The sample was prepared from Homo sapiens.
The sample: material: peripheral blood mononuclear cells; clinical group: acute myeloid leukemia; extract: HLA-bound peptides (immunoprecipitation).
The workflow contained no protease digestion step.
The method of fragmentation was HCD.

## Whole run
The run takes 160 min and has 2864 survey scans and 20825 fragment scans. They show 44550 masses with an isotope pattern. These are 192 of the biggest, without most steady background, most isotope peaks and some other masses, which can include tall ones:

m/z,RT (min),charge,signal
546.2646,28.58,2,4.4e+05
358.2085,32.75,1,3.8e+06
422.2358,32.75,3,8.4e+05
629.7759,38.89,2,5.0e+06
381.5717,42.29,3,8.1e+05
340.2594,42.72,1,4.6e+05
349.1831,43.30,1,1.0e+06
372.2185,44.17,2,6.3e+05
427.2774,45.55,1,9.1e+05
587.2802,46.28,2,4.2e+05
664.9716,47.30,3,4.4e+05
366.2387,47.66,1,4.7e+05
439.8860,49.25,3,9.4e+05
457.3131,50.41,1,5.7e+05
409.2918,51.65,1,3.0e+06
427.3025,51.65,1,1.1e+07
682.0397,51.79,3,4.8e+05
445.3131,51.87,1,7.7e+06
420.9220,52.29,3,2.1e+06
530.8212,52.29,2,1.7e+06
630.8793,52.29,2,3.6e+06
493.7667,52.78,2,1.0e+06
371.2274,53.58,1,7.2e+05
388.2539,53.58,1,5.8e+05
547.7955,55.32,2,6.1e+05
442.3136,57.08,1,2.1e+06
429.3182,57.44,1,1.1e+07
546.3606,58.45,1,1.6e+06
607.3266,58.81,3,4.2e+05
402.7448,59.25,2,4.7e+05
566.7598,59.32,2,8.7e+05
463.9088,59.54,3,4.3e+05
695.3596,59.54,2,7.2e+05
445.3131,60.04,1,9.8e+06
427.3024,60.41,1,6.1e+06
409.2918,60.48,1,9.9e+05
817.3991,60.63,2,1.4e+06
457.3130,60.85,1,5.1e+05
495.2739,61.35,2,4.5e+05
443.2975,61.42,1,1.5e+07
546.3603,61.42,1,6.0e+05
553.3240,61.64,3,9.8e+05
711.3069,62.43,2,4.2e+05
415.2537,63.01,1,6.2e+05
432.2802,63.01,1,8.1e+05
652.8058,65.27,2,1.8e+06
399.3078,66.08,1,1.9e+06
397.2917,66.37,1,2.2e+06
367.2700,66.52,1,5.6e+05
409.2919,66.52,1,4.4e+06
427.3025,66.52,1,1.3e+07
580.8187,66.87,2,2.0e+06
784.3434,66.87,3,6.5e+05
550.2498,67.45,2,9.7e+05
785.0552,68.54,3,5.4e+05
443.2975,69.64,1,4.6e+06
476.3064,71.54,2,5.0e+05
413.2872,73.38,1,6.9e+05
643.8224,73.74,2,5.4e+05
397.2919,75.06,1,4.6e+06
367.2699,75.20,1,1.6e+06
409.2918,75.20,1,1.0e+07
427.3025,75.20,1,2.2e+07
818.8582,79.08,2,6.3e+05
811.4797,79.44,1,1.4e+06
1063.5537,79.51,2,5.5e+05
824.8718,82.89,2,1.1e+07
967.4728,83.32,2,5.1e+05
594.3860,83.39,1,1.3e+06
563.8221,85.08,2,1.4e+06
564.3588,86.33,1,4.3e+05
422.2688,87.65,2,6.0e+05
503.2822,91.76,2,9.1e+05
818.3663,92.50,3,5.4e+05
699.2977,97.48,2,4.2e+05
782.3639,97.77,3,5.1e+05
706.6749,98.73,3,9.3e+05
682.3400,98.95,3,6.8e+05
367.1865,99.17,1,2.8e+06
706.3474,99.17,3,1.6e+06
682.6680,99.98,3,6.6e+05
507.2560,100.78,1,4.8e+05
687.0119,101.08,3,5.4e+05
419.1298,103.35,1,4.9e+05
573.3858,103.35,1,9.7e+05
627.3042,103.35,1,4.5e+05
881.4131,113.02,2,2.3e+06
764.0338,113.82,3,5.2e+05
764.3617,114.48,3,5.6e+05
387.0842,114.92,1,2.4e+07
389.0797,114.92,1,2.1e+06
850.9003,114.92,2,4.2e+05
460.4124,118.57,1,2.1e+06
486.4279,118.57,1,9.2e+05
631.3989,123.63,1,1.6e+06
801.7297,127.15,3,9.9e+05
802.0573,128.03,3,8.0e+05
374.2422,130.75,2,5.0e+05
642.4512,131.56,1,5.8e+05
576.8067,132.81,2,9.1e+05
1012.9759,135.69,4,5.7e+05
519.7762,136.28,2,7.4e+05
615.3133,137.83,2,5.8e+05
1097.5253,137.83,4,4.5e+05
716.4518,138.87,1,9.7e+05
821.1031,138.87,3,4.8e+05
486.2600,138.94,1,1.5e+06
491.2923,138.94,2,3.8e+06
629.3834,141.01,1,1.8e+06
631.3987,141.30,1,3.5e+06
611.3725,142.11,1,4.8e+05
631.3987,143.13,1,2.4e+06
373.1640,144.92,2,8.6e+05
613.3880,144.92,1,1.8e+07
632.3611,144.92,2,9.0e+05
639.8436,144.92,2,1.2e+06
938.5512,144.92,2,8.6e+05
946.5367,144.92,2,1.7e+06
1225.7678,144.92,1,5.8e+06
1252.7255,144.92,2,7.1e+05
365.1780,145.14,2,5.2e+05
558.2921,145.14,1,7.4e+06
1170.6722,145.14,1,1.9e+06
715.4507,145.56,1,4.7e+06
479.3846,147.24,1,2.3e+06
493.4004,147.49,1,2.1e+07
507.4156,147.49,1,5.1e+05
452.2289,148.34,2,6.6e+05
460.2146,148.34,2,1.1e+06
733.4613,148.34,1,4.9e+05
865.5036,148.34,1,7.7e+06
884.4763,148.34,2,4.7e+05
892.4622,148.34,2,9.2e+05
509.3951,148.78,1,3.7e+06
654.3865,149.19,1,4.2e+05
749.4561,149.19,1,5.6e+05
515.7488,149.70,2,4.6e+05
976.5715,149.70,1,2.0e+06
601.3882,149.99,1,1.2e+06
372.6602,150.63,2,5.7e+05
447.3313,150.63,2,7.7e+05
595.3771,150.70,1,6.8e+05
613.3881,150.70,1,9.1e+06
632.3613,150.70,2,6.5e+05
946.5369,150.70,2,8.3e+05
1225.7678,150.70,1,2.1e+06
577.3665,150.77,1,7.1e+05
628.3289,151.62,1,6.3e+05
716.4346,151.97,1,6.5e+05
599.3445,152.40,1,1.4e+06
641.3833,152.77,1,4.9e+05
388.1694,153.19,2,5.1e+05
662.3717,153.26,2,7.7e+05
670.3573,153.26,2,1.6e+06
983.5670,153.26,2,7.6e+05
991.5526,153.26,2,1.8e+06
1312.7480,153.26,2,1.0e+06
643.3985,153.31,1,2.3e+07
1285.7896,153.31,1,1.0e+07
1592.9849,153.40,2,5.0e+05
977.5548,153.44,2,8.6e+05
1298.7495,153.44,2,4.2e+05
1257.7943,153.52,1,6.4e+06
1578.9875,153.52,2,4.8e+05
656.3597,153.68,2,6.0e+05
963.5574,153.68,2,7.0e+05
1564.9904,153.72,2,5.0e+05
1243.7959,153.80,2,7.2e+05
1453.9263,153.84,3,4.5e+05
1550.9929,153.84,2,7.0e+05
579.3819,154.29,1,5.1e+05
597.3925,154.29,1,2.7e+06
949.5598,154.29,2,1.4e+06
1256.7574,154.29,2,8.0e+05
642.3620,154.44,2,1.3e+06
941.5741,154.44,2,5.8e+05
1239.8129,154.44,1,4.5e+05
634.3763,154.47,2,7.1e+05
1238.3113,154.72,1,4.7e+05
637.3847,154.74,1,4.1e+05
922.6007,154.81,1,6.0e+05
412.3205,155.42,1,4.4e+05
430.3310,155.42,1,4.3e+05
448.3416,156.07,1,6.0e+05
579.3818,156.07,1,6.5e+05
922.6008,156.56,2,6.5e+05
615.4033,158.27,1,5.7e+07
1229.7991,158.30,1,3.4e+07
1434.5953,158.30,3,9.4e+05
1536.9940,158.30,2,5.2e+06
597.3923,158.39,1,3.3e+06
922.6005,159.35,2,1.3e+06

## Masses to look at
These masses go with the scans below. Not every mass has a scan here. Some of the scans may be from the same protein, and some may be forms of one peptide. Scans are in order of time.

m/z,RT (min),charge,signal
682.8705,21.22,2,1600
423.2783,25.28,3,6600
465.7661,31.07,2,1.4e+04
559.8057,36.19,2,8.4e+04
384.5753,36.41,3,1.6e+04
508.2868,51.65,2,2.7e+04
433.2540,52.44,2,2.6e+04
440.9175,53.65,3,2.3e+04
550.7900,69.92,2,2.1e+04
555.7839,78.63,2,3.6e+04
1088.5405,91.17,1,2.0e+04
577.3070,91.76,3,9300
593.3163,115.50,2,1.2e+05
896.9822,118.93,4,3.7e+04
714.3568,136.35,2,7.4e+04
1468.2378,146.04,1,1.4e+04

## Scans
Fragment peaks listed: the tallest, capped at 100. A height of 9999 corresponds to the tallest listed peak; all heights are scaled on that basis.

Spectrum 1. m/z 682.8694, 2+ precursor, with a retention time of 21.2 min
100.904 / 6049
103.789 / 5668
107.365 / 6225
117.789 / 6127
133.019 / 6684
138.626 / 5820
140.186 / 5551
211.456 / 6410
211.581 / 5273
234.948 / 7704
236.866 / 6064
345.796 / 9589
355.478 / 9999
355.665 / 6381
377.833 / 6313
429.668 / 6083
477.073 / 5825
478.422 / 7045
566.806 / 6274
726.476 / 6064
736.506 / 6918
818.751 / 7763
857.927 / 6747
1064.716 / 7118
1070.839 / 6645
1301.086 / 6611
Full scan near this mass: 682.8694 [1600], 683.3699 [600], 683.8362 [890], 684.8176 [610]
Annotation: no assignments
Putative IDs: unidentified

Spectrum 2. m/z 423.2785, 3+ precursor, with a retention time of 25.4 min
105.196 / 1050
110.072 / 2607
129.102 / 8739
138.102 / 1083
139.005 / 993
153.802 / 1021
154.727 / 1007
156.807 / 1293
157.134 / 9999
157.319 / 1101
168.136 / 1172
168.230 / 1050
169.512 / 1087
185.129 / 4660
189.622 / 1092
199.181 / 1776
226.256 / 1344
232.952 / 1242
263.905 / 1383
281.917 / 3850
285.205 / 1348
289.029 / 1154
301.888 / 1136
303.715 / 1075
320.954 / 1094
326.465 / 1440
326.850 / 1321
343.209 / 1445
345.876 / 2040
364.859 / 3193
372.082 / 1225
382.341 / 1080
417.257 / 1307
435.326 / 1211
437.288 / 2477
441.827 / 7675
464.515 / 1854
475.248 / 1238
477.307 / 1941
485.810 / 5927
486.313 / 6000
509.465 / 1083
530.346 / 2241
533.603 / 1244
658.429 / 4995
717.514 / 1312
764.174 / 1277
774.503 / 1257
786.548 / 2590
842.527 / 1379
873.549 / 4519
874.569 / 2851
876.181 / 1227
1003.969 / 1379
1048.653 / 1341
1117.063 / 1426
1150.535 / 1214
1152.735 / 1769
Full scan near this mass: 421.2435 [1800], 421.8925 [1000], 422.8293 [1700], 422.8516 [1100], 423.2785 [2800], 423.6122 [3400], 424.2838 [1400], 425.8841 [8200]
Annotation: 417.257 is y3, 530.346 is y4, 658.429 is y5, 873.549 is y7, 437.288 is y7^2, 485.810 is y8^2, 185.129 is b2, 129.102 is y1-18, 477.307 is y8-17^2, 157.134 is a2, 486.313 is y8^2 M+1
Putative IDs:
1) AIIPSKKLRNK	very high

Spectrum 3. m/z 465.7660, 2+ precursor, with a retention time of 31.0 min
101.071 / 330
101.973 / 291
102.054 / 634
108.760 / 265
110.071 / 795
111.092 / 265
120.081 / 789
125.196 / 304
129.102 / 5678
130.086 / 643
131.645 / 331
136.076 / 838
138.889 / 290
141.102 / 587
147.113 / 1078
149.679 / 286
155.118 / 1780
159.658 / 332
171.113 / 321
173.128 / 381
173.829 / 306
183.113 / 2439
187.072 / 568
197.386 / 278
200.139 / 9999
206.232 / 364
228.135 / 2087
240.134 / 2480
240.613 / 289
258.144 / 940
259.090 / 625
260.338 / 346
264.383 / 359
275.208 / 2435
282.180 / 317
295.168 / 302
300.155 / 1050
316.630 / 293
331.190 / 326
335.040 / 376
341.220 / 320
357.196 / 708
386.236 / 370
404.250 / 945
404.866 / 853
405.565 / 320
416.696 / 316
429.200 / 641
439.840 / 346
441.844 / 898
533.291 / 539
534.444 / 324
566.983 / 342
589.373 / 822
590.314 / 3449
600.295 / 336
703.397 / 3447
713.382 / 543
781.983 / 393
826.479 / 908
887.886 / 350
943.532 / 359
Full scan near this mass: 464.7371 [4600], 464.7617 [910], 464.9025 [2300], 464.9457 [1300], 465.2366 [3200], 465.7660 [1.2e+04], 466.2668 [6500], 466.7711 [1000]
Annotation: 147.113 is y1, 275.208 is y2, 404.250 is y3, 533.291 is y4, 590.314 is y5, 703.397 is y6, 228.135 is b2, 341.220 is b3, 129.102 is y1-18, 130.086 is y1-17, 386.236 is y3-18, 258.144 is y4-18^2, 200.139 is a2, 171.113 is int LG, 187.072 is int GE, 259.090 is int EE, 300.155 is int LGE, 429.200 is int LGEE, 102.054 is immonium E
Putative IDs:
1) NLLGEEKK	very high

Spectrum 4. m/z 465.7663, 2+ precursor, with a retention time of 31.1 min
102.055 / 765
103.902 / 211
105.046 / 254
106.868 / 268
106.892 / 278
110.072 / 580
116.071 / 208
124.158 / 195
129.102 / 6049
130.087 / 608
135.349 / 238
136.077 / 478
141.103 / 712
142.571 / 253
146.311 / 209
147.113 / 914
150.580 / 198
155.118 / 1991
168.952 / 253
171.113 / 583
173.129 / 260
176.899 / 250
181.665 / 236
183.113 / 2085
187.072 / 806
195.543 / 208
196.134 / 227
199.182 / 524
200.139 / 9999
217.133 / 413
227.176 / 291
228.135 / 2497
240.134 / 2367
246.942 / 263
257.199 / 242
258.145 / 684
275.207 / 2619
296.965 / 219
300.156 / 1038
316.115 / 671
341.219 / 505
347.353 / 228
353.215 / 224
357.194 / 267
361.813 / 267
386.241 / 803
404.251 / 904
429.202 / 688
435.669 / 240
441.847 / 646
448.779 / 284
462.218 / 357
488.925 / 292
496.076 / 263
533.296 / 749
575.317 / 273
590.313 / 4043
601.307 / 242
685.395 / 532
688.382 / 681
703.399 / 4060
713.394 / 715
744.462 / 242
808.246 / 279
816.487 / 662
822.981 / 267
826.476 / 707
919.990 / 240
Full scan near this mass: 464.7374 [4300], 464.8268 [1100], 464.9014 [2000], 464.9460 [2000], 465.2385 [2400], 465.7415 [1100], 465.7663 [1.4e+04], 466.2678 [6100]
Same precursor as scan 3 and at about the same time. Recurring here: scan 3's b2, b3, y1, y2, y3, y4, y5 and y6.
Annotation: 147.113 is y1, 275.207 is y2, 404.251 is y3, 533.296 is y4, 590.313 is y5, 703.399 is y6, 816.487 is y7, 228.135 is b2, 341.219 is b3, 129.102 is y1-18, 130.087 is y1-17, 257.199 is y2-18, 386.241 is y3-18, 258.145 is y4-18^2, 685.395 is y6-18, 200.139 is a2, 171.113 is int LG, 187.072 is int GE, 199.182 is int LL-28, 227.176 is int LL, 300.156 is int LGE, 316.115 is int GEE, 102.055 is immonium E
Putative IDs:
1) NLLGEEKK	very high

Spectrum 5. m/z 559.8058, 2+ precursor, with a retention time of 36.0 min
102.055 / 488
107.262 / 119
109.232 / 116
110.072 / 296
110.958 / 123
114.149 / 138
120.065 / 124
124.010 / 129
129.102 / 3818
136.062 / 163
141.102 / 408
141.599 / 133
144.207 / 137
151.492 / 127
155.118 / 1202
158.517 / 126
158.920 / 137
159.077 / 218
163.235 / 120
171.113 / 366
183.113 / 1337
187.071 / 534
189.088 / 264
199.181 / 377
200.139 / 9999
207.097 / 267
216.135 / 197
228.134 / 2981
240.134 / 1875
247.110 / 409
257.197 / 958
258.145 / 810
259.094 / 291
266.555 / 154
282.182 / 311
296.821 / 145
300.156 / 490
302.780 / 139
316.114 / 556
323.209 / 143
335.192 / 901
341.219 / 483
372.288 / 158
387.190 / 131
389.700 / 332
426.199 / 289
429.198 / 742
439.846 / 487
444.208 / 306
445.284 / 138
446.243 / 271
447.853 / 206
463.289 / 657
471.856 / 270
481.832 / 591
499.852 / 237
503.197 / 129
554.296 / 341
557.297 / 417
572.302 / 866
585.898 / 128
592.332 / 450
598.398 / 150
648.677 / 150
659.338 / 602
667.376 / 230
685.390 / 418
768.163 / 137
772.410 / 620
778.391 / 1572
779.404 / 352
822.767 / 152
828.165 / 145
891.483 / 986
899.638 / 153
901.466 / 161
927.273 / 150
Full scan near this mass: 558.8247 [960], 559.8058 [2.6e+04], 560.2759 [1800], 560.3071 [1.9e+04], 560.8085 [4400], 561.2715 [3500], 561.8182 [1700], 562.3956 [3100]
Against scan 4, the neutral mass is about 188.08 Da heavier. Recurring here: that scan's b2 and b3. Shifted by that mass: scan 4's y1 to 335.192 (y3 here), y2 to 463.289 (y4 here), y3 to 592.332 (y5 here), y5 to 778.391 (y7 here), y6 to 891.483 (y8 here).
Annotation: 120.065 is y1, 207.097 is y2, 335.192 is y3, 463.289 is y4, 592.332 is y5, 778.391 is y7, 389.700 is y7^2, 891.483 is y8, 446.243 is y8^2, 228.134 is b2, 341.219 is b3, 102.055 is y1-18, 189.088 is y2-18, 445.284 is y4-18, 323.209 is b3-18, 200.139 is a2, 159.077 is int GE-28, 171.113 is int LG, 187.071 is int GE, 216.135 is int KS, 240.134 is int EK-18, 257.197 is int KK, 258.145 is int EK, 259.094 is int EE, 300.156 is int LGE, 316.114 is int GEE, 387.190 is int EEK, 429.198 is int LGEE, 444.208 is int GEEK
Putative IDs:
1) NLLGEEKKST	very high

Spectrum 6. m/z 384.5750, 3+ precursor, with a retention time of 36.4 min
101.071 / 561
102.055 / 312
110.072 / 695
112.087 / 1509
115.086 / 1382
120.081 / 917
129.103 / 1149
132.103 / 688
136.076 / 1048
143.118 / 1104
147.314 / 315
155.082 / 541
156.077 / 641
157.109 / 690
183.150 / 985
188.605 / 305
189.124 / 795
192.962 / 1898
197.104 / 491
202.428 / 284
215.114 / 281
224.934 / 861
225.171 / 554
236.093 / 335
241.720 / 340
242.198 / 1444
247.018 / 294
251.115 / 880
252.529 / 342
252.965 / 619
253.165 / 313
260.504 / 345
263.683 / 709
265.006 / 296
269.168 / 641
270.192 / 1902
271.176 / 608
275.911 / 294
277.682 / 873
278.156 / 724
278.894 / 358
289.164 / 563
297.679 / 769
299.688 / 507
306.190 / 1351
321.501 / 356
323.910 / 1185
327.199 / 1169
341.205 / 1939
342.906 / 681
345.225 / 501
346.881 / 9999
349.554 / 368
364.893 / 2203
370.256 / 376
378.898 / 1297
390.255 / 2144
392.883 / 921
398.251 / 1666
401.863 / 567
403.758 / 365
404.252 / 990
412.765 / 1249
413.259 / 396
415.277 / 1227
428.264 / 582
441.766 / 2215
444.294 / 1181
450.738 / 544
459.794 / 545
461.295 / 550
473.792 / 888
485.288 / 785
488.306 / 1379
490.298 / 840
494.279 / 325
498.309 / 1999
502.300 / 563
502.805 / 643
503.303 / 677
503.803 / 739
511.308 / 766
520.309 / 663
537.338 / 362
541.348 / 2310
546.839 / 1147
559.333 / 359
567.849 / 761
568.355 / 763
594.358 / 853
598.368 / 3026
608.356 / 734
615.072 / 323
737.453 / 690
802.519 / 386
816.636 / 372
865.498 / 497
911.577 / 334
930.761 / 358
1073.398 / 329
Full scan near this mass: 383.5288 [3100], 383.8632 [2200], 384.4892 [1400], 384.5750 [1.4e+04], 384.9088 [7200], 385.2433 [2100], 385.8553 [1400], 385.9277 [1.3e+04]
Annotation: 132.103 is y1, 189.124 is y2, 345.225 is y3, 444.294 is y4, 541.348 is y5, 271.176 is y5^2, 598.368 is y6, 299.688 is y6^2, 441.766 is y8^2, 498.309 is y9^2, 270.192 is b2, 398.251 is b3, 277.682 is b4^2, 306.190 is b5^2, 404.252 is b7^2, 737.453 is y7-17, 865.498 is y8-17, 253.165 is b2-17, 269.168 is b4-17^2, 297.679 is b5-17^2, 473.792 is b8-17^2, 502.300 is b9-17^2, 242.198 is a2, 370.256 is a3, 378.898 is p-17^3, 101.071 is immonium Q, 112.087 is immonium R-17, 502.805 is b9-17^2 M+1, 503.303 is b9-17^2 M+2, 503.803 is b9-17^2 M+3
Putative IDs:
1) RIQRGPVRGI	very high

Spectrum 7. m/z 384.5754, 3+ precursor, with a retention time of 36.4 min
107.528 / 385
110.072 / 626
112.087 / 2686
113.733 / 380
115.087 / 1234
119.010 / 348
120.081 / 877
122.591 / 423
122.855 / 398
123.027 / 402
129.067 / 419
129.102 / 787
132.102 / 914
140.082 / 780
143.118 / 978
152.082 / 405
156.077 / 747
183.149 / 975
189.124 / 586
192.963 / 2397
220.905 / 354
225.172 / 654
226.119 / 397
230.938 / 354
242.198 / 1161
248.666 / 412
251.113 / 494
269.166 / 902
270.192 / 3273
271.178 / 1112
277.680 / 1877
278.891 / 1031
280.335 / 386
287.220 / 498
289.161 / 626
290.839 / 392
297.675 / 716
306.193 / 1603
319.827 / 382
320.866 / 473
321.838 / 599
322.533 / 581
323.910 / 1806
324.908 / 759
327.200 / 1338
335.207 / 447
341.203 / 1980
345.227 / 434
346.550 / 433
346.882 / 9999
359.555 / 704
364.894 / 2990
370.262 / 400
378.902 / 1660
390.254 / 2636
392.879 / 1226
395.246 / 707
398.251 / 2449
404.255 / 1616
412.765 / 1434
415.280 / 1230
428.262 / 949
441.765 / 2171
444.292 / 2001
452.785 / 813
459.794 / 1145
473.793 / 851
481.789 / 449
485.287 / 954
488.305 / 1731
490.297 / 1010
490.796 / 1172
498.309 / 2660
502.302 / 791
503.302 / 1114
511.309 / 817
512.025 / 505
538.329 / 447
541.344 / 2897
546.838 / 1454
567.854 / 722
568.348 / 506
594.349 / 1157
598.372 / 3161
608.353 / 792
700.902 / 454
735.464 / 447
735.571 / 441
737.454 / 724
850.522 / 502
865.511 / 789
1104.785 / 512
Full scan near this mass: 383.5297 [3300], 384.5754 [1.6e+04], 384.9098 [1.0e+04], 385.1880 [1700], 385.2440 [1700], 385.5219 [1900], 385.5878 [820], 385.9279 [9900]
Same precursor as scan 6 and at about the same time. The peaks in common include scan 6's y2, y3, y4, y5, y5^2, y6, y8^2 and y9^2.
Annotation: 132.102 is y1, 189.124 is y2, 345.227 is y3, 444.292 is y4, 541.344 is y5, 271.178 is y5^2, 598.372 is y6, 441.765 is y8^2, 498.309 is y9^2, 270.192 is b2, 398.251 is b3, 277.680 is b4^2, 306.193 is b5^2, 404.255 is b7^2, 737.454 is y7-17, 865.511 is y8-17, 269.166 is b4-17^2, 594.349 is b5-17, 297.675 is b5-17^2, 395.246 is b7-18^2, 473.793 is b8-17^2, 502.302 is b9-17^2, 242.198 is a2, 370.262 is a3, 378.902 is p-17^3, 112.087 is immonium R-17
Putative IDs:
1) RIQRGPVRGI	very high

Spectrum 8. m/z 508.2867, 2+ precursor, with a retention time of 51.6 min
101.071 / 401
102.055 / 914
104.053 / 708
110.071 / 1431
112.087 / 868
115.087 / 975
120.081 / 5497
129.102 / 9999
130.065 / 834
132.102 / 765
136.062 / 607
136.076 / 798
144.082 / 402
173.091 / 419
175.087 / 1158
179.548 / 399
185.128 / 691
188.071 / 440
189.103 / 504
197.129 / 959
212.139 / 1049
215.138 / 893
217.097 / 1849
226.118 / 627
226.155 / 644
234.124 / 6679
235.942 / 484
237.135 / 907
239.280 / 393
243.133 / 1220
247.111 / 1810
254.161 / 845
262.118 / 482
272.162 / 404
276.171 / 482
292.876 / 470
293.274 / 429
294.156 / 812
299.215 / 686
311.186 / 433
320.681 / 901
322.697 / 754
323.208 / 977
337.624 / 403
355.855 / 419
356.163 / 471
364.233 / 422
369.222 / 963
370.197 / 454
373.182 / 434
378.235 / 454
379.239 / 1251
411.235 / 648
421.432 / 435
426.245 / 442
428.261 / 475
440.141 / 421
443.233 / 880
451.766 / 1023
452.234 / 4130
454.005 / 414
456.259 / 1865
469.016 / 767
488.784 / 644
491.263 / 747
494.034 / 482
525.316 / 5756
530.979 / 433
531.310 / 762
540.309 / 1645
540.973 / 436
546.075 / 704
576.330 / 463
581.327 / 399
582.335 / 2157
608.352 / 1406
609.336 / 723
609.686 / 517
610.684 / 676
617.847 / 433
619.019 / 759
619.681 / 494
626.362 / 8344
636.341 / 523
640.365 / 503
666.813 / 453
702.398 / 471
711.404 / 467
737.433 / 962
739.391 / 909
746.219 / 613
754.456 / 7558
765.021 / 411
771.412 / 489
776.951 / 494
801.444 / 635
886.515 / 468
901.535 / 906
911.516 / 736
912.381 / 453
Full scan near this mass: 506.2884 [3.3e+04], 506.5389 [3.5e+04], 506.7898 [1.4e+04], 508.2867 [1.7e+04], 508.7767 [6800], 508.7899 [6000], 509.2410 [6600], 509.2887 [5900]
Annotation: 215.138 is y2, 272.162 is y3, 428.261 is y4, 525.316 is y5, 626.362 is y6, 754.456 is y7, 901.535 is y8, 262.118 is b2, 491.263 is b4, 801.444 is b7, 197.129 is y2-18, 411.235 is y4-17, 608.352 is y6-18, 609.336 is y6-17, 737.433 is y7-17, 369.222 is y7-17^2, 373.182 is b3-17, 234.124 is a2, 112.087 is immonium R-17, 120.081 is immonium F
Putative IDs:
1) NFKTPRGPV	very high

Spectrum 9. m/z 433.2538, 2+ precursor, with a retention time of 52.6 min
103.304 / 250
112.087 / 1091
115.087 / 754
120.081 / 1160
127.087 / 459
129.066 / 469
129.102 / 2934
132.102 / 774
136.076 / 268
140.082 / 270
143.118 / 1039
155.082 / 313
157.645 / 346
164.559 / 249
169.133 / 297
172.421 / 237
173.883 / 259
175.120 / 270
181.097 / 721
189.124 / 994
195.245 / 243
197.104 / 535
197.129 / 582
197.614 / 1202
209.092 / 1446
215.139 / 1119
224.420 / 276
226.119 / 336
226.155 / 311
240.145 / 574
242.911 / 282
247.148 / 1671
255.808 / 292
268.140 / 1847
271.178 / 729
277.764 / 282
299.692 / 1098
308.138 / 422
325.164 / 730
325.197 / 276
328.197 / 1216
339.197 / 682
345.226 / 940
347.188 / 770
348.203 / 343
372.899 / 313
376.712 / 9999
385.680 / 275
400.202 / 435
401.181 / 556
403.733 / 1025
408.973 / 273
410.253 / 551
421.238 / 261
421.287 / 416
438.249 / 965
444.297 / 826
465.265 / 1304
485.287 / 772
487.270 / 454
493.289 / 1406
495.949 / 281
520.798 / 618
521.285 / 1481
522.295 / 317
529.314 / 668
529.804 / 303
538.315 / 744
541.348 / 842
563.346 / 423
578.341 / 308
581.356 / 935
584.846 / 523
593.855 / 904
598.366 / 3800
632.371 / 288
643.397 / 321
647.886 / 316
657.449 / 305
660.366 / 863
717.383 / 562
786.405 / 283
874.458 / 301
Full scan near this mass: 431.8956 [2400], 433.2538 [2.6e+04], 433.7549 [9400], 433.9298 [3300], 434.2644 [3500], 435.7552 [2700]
Compared with scan 6, this peptide measures about 286.21 Da lighter. Shared peaks include that scan's y1, y2, y3, y4, y5, y5^2, y6 and y6^2.
Annotation: 132.102 is y1, 189.124 is y2, 345.226 is y3, 444.297 is y4, 541.348 is y5, 271.178 is y5^2, 598.366 is y6, 299.692 is y6^2, 268.140 is b2, 325.164 is b3, 521.285 is b5, 339.197 is b6^2, 328.197 is y3-17, 308.138 is b3-17, 660.366 is b6-17, 717.383 is b7-17, 240.145 is a2, 493.289 is a5, 410.253 is int RGPV, 112.087 is immonium R-17
Putative IDs:
1) (pyro)-QRGPVRGI	very high

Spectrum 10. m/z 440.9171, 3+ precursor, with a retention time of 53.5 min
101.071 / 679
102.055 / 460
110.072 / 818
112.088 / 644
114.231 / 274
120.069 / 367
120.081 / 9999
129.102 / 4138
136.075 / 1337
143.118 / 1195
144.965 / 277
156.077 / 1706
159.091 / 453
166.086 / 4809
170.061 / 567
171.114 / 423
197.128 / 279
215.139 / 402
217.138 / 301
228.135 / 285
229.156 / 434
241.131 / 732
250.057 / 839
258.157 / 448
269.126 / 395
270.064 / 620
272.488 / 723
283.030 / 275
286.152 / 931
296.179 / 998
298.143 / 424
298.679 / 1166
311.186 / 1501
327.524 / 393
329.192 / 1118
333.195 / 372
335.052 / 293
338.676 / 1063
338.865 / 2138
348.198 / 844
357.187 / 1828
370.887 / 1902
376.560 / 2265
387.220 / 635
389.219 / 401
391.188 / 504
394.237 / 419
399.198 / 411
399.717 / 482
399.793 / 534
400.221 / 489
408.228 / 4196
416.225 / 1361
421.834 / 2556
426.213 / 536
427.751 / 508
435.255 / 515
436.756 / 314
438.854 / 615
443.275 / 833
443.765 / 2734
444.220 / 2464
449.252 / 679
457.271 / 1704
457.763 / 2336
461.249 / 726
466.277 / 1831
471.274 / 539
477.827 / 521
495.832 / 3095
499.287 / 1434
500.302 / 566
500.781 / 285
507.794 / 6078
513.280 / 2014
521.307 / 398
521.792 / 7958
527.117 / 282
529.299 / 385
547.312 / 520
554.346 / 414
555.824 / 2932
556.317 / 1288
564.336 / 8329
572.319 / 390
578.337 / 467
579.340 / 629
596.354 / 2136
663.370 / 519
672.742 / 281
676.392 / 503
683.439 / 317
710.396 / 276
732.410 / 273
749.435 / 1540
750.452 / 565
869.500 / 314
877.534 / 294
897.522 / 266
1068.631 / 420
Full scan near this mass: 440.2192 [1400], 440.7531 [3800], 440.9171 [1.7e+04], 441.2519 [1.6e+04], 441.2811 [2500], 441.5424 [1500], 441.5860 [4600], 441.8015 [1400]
Annotation: 166.086 is y1, 749.435 is y6, 877.534 is y7, 286.152 is b2, 357.187 is b3, 444.220 is b4, 572.319 is b5, 408.228 is b7^2, 457.763 is b8^2, 521.792 is b9^2, 578.337 is b10^2, 389.219 is y3-18, 732.410 is y6-17, 269.126 is b2-17, 426.213 is b4-18, 399.717 is b7-17^2, 449.252 is b8-17^2, 513.280 is b9-17^2, 258.157 is a2, 329.192 is a3, 416.225 is a4, 101.071 is immonium Q, 102.055 is immonium E, 112.088 is immonium R-17, 120.081 is immonium F, 400.221 is b7-17^2 M+1
Putative IDs:
1) REASKSRVQLF	very high

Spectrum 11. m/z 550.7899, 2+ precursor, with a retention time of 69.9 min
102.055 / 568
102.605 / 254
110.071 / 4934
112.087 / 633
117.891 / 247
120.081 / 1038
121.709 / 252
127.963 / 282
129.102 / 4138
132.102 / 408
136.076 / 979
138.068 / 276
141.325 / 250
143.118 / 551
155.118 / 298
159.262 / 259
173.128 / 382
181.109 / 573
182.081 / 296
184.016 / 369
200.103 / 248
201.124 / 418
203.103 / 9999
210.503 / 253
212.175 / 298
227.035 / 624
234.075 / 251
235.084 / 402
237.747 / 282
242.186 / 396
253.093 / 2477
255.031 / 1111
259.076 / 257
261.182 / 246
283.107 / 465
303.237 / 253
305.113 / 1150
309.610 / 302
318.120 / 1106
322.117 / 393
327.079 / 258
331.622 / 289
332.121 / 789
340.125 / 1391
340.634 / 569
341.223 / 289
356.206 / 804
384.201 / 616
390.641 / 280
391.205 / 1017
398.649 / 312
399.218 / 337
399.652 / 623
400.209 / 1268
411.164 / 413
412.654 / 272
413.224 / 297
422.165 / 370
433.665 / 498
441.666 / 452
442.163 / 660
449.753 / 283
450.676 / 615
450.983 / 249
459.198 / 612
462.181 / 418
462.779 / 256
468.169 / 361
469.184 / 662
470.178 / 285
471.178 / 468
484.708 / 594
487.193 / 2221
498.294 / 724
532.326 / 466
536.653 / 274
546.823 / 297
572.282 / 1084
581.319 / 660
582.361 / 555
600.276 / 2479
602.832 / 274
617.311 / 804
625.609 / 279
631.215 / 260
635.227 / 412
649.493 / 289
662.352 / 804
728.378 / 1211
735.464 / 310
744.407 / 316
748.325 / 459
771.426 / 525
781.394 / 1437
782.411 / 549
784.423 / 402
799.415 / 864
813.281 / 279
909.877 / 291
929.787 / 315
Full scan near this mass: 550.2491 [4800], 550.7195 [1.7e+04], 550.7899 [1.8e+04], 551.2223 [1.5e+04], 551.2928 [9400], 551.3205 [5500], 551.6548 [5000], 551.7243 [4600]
Annotation: 203.103 is y2, 253.093 is b2, 340.125 is b3, 487.193 is b4, 600.276 is b5, 728.378 is b6, 799.415 is b7, 400.209 is b7^2, 235.084 is b2-18, 322.117 is b3-18, 469.184 is b4-18, 781.394 is b7-18, 391.205 is b7-18^2, 459.198 is a4, 572.282 is a5, 242.186 is int LK, 110.071 is immonium H, 120.081 is immonium F
Putative IDs:
1) HDSFLKAVPS	very high

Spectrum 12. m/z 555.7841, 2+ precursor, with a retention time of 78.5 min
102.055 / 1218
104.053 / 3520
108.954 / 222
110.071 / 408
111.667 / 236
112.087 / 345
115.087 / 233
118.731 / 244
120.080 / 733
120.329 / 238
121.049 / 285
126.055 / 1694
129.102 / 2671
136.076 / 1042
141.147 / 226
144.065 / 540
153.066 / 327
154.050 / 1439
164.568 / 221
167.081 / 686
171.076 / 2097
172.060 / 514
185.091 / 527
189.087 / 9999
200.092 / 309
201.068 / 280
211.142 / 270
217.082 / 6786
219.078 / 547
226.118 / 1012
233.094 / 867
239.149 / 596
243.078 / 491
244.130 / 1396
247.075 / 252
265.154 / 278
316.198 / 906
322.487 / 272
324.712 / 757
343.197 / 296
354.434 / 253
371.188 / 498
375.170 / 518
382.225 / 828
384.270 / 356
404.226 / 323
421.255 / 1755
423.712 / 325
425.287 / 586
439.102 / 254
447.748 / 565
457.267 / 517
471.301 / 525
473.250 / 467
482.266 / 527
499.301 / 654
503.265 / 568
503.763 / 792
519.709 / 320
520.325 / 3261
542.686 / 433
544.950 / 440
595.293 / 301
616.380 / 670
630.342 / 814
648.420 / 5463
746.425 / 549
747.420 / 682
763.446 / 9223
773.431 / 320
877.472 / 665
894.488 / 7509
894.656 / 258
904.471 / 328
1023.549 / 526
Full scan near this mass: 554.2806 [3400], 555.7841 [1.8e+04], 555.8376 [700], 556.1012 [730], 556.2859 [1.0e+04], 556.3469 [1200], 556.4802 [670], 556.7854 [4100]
Annotation: 265.154 is y2, 421.255 is y3, 520.325 is y4, 648.420 is y5, 324.712 is y5^2, 763.446 is y6, 382.225 is y6^2, 894.488 is y7, 447.748 is y7^2, 217.082 is b2, 423.712 is b7^2, 473.250 is b8^2, 404.226 is y3-17, 316.198 is y5-17^2, 746.425 is y6-17, 877.472 is y7-17, 503.265 is y8-18^2, 503.763 is y8-17^2, 189.087 is a2, 244.130 is int DK, 247.075 is int MD, 343.197 is int DKV, 375.170 is int MDK, 384.270 is int KVR, 499.301 is int DKVR, 102.055 is immonium E, 104.053 is immonium M, 112.087 is immonium R-17, 120.080 is immonium F
Putative IDs:
1) SEMDKVRVF	very high

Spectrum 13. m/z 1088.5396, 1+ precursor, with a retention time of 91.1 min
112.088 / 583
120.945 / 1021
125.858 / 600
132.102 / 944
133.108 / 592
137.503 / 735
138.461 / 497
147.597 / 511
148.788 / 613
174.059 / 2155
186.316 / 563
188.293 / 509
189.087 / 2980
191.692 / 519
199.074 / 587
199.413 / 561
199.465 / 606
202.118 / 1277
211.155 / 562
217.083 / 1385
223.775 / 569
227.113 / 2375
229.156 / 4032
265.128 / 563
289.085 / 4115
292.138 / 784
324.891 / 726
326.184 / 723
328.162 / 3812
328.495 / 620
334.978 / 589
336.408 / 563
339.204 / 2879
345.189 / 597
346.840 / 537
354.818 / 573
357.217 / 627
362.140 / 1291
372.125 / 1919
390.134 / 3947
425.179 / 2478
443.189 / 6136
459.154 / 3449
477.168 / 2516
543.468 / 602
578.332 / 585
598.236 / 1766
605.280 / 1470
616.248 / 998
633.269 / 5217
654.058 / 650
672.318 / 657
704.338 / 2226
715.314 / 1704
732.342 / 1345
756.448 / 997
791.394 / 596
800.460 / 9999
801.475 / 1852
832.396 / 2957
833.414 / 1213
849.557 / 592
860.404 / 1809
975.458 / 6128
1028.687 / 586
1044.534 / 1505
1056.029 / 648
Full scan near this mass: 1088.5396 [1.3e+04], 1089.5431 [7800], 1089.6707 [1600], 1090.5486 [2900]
Annotation: 132.102 is y1, 229.156 is y2, 357.217 is y3, 800.460 is y7, 174.059 is b1, 289.085 is b2, 390.134 is b3, 477.168 is b4, 633.269 is b5, 732.342 is b6, 860.404 is b7, 339.204 is y3-18, 459.154 is b4-18, 616.248 is b5-17, 715.314 is b6-17, 362.140 is a3, 704.338 is a6, 832.396 is a7, 189.087 is int TS, 199.074 is int DT-18, 217.083 is int DT, 345.189 is int TSR, 112.088 is immonium R-17
Putative IDs:
1) (ac)-MDTSRVQPI	very high

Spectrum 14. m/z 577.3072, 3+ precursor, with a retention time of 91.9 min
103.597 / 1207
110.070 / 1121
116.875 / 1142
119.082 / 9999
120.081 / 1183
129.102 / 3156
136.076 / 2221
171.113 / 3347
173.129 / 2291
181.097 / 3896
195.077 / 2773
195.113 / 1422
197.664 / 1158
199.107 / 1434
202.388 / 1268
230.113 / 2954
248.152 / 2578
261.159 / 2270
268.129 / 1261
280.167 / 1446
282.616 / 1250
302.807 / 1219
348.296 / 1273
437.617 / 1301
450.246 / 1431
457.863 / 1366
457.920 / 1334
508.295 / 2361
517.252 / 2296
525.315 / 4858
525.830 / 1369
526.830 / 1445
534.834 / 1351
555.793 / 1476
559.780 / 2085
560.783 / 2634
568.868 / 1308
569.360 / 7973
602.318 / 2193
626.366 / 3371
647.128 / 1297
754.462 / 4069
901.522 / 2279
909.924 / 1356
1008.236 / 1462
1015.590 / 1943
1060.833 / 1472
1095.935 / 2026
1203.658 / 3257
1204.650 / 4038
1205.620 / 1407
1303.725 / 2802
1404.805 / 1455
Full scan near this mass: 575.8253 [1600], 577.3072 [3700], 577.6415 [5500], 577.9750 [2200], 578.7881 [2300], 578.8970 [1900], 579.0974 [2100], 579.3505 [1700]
Against scan 8, this peptide measures about 714.34 Da heavier. Recurring here: that scan's y5, y6, y7 and y8. Moved by the same mass: scan 8's b4 to 1205.620 (b11 here).
Annotation: 525.315 is y5, 626.366 is y6, 754.462 is y7, 901.522 is y8, 508.295 is y9^2, 602.318 is y11^2, 230.113 is b2, 1205.620 is b11, 120.081 is immonium F
Putative IDs:
1) TQPTVGMNFKTPRGPV	high

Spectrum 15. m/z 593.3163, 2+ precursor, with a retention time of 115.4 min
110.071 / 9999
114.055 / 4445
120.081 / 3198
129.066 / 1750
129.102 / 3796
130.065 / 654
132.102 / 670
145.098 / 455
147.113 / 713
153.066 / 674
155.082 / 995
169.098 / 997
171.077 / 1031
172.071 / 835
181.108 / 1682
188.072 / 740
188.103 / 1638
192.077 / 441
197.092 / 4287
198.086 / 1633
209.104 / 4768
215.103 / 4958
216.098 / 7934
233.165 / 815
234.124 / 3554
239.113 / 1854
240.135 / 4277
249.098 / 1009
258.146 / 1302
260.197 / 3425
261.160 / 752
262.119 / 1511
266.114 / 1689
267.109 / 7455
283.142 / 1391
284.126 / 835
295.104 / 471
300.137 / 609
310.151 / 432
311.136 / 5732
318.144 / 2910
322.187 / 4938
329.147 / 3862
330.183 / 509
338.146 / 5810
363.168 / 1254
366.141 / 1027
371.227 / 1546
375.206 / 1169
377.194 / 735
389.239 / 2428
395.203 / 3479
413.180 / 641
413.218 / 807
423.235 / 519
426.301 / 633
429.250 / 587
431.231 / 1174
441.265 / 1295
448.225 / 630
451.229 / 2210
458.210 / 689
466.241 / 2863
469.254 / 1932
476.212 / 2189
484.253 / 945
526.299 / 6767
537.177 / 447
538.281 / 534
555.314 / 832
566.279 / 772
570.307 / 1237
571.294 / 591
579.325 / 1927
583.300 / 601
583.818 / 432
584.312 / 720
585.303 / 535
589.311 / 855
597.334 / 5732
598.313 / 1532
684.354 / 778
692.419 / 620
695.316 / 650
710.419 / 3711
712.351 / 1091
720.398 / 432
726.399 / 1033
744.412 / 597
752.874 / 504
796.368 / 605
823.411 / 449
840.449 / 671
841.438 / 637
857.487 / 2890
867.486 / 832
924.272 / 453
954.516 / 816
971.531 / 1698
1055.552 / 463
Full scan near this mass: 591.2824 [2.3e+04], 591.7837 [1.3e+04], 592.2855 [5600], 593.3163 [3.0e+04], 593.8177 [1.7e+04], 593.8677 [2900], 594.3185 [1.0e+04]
Annotation: 132.102 is y1, 260.197 is y2, 389.239 is y3, 526.299 is y4, 597.334 is y5, 710.419 is y6, 857.487 is y7, 429.250 is y7^2, 971.531 is y8, 114.055 is b1, 215.103 is b2, 329.147 is b3, 476.212 is b4, 371.227 is y3-18, 579.325 is y5-18, 1055.552 is y9-17, 197.092 is b2-18, 311.136 is b3-18, 571.294 is b5-18, 584.312 is p-18^2, 181.108 is int AH-28, 188.103 is int TN-28, 198.086 is int TN-18, 209.104 is int AH, 216.098 is int TN, 233.165 is int FL-28, 234.124 is int NF-28, 239.113 is int HE-28, 240.135 is int EK-18, 249.098 is int HE-18, 258.146 is int EK, 261.160 is int FL, 262.119 is int NF, 267.109 is int HE, 322.187 is int LAH, 338.146 is int AHE, 363.168 is int TNF, 375.206 is int NFL, 377.194 is int HEK-18, 395.203 is int HEK, 451.229 is int LAHE, 466.241 is int AHEK, 469.254 is int FLAH, 110.071 is immonium H, 120.081 is immonium F
Putative IDs:
1) (ac)-ATNFLAHEKI	very high

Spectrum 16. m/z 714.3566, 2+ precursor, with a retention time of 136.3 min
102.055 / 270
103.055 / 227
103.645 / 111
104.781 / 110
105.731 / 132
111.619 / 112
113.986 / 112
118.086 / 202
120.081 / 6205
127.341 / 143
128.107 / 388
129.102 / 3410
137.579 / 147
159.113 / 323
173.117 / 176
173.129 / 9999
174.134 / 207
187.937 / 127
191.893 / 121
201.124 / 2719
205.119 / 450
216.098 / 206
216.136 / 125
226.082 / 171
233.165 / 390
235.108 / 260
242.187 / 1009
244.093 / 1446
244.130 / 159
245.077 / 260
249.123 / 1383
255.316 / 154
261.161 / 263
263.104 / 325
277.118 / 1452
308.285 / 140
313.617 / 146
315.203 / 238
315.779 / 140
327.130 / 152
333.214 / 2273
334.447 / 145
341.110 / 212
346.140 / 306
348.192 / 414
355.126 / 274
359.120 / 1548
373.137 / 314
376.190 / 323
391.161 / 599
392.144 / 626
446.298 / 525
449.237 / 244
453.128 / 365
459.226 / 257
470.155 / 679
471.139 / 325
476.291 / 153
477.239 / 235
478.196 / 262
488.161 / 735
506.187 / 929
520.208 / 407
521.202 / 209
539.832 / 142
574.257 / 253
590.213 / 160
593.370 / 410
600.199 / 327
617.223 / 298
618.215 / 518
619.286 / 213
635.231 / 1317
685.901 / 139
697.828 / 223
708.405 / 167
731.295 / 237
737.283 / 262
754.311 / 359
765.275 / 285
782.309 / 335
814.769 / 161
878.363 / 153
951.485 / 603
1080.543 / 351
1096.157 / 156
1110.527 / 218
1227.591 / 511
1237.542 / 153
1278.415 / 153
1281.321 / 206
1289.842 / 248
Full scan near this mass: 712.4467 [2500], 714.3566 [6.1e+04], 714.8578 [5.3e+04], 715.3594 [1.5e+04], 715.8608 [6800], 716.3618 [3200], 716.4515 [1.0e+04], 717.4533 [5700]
Annotation: 118.086 is y1, 205.119 is y2, 333.214 is y3, 446.298 is y4, 593.370 is y5, 951.485 is y8, 1227.591 is y10, 201.124 is b2, 348.192 is b3, 477.239 is b4, 315.203 is y3-18, 459.226 is b4-18, 574.257 is b5-17, 173.129 is a2, 449.237 is a4, 216.098 is int EN-28, 216.136 is int KS, 226.082 is int EN-18, 233.165 is int IF-28, 235.108 is int DF-28, 242.187 is int LK, 244.093 is int EN, 245.077 is int ED, 249.123 is int FE-28, 261.161 is int IF, 263.104 is int DF, 277.118 is int FE, 341.110 is int NED-18, 355.126 is int ENE-18, 359.120 is int NED, 373.137 is int ENE, 376.190 is int DFL, 391.161 is int FEN, 392.144 is int EDF, 476.291 is int FLKS, 488.161 is int ENED, 506.187 is int NEDF, 520.208 is int FENE, 102.055 is immonium E, 120.081 is immonium F
Putative IDs:
1) SIFENEDFLKSV	very high

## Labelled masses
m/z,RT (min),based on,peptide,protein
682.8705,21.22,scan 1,unknown,-
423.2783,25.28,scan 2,AIIPSKKLRNK,RPS17
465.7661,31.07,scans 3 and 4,NLLGEEKK,REEP5
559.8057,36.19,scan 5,NLLGEEKKST,REEP5
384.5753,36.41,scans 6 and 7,RIQRGPVRGI,RPS17
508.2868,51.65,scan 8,NFKTPRGPV,RPS17
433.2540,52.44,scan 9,(pyro)-QRGPVRGI,RPS17
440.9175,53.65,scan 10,REASKSRVQLF,SAMHD1
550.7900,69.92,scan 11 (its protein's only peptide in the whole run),HDSFLKAVPS,S100A11 (rests on one peptide)
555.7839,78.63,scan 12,SEMDKVRVF,PADI4
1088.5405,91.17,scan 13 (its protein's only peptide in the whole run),(ac)-MDTSRVQPI,RPS28 (rests on one peptide)
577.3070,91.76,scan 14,TQPTVGMNFKTPRGPV,RPS17
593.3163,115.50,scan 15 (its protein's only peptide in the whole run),(ac)-ATNFLAHEKI,EEF1D (rests on one peptide)
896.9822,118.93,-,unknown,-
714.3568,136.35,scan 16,SIFENEDFLKSV,PADI4
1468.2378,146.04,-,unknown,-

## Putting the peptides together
- Scans 2, 6, 7, 8, 9 and 14: 5 peptides of Small ribosomal subunit protein eS17 (RPS17, P08708). These scans cover residues 39-49, 60-69 and 120-135 of its 135 residues.
- Scans 3, 4 and 5: 2 peptides of Receptor expression-enhancing protein 5 (REEP5, Q00765). These scans cover residues 180-189 of its 189 residues.
- Scans 12 and 16: 2 peptides of Protein-arginine deiminase type-4 (PADI4, Q9UM07). These scans cover residues 206-214 and 312-323 of its 663 residues.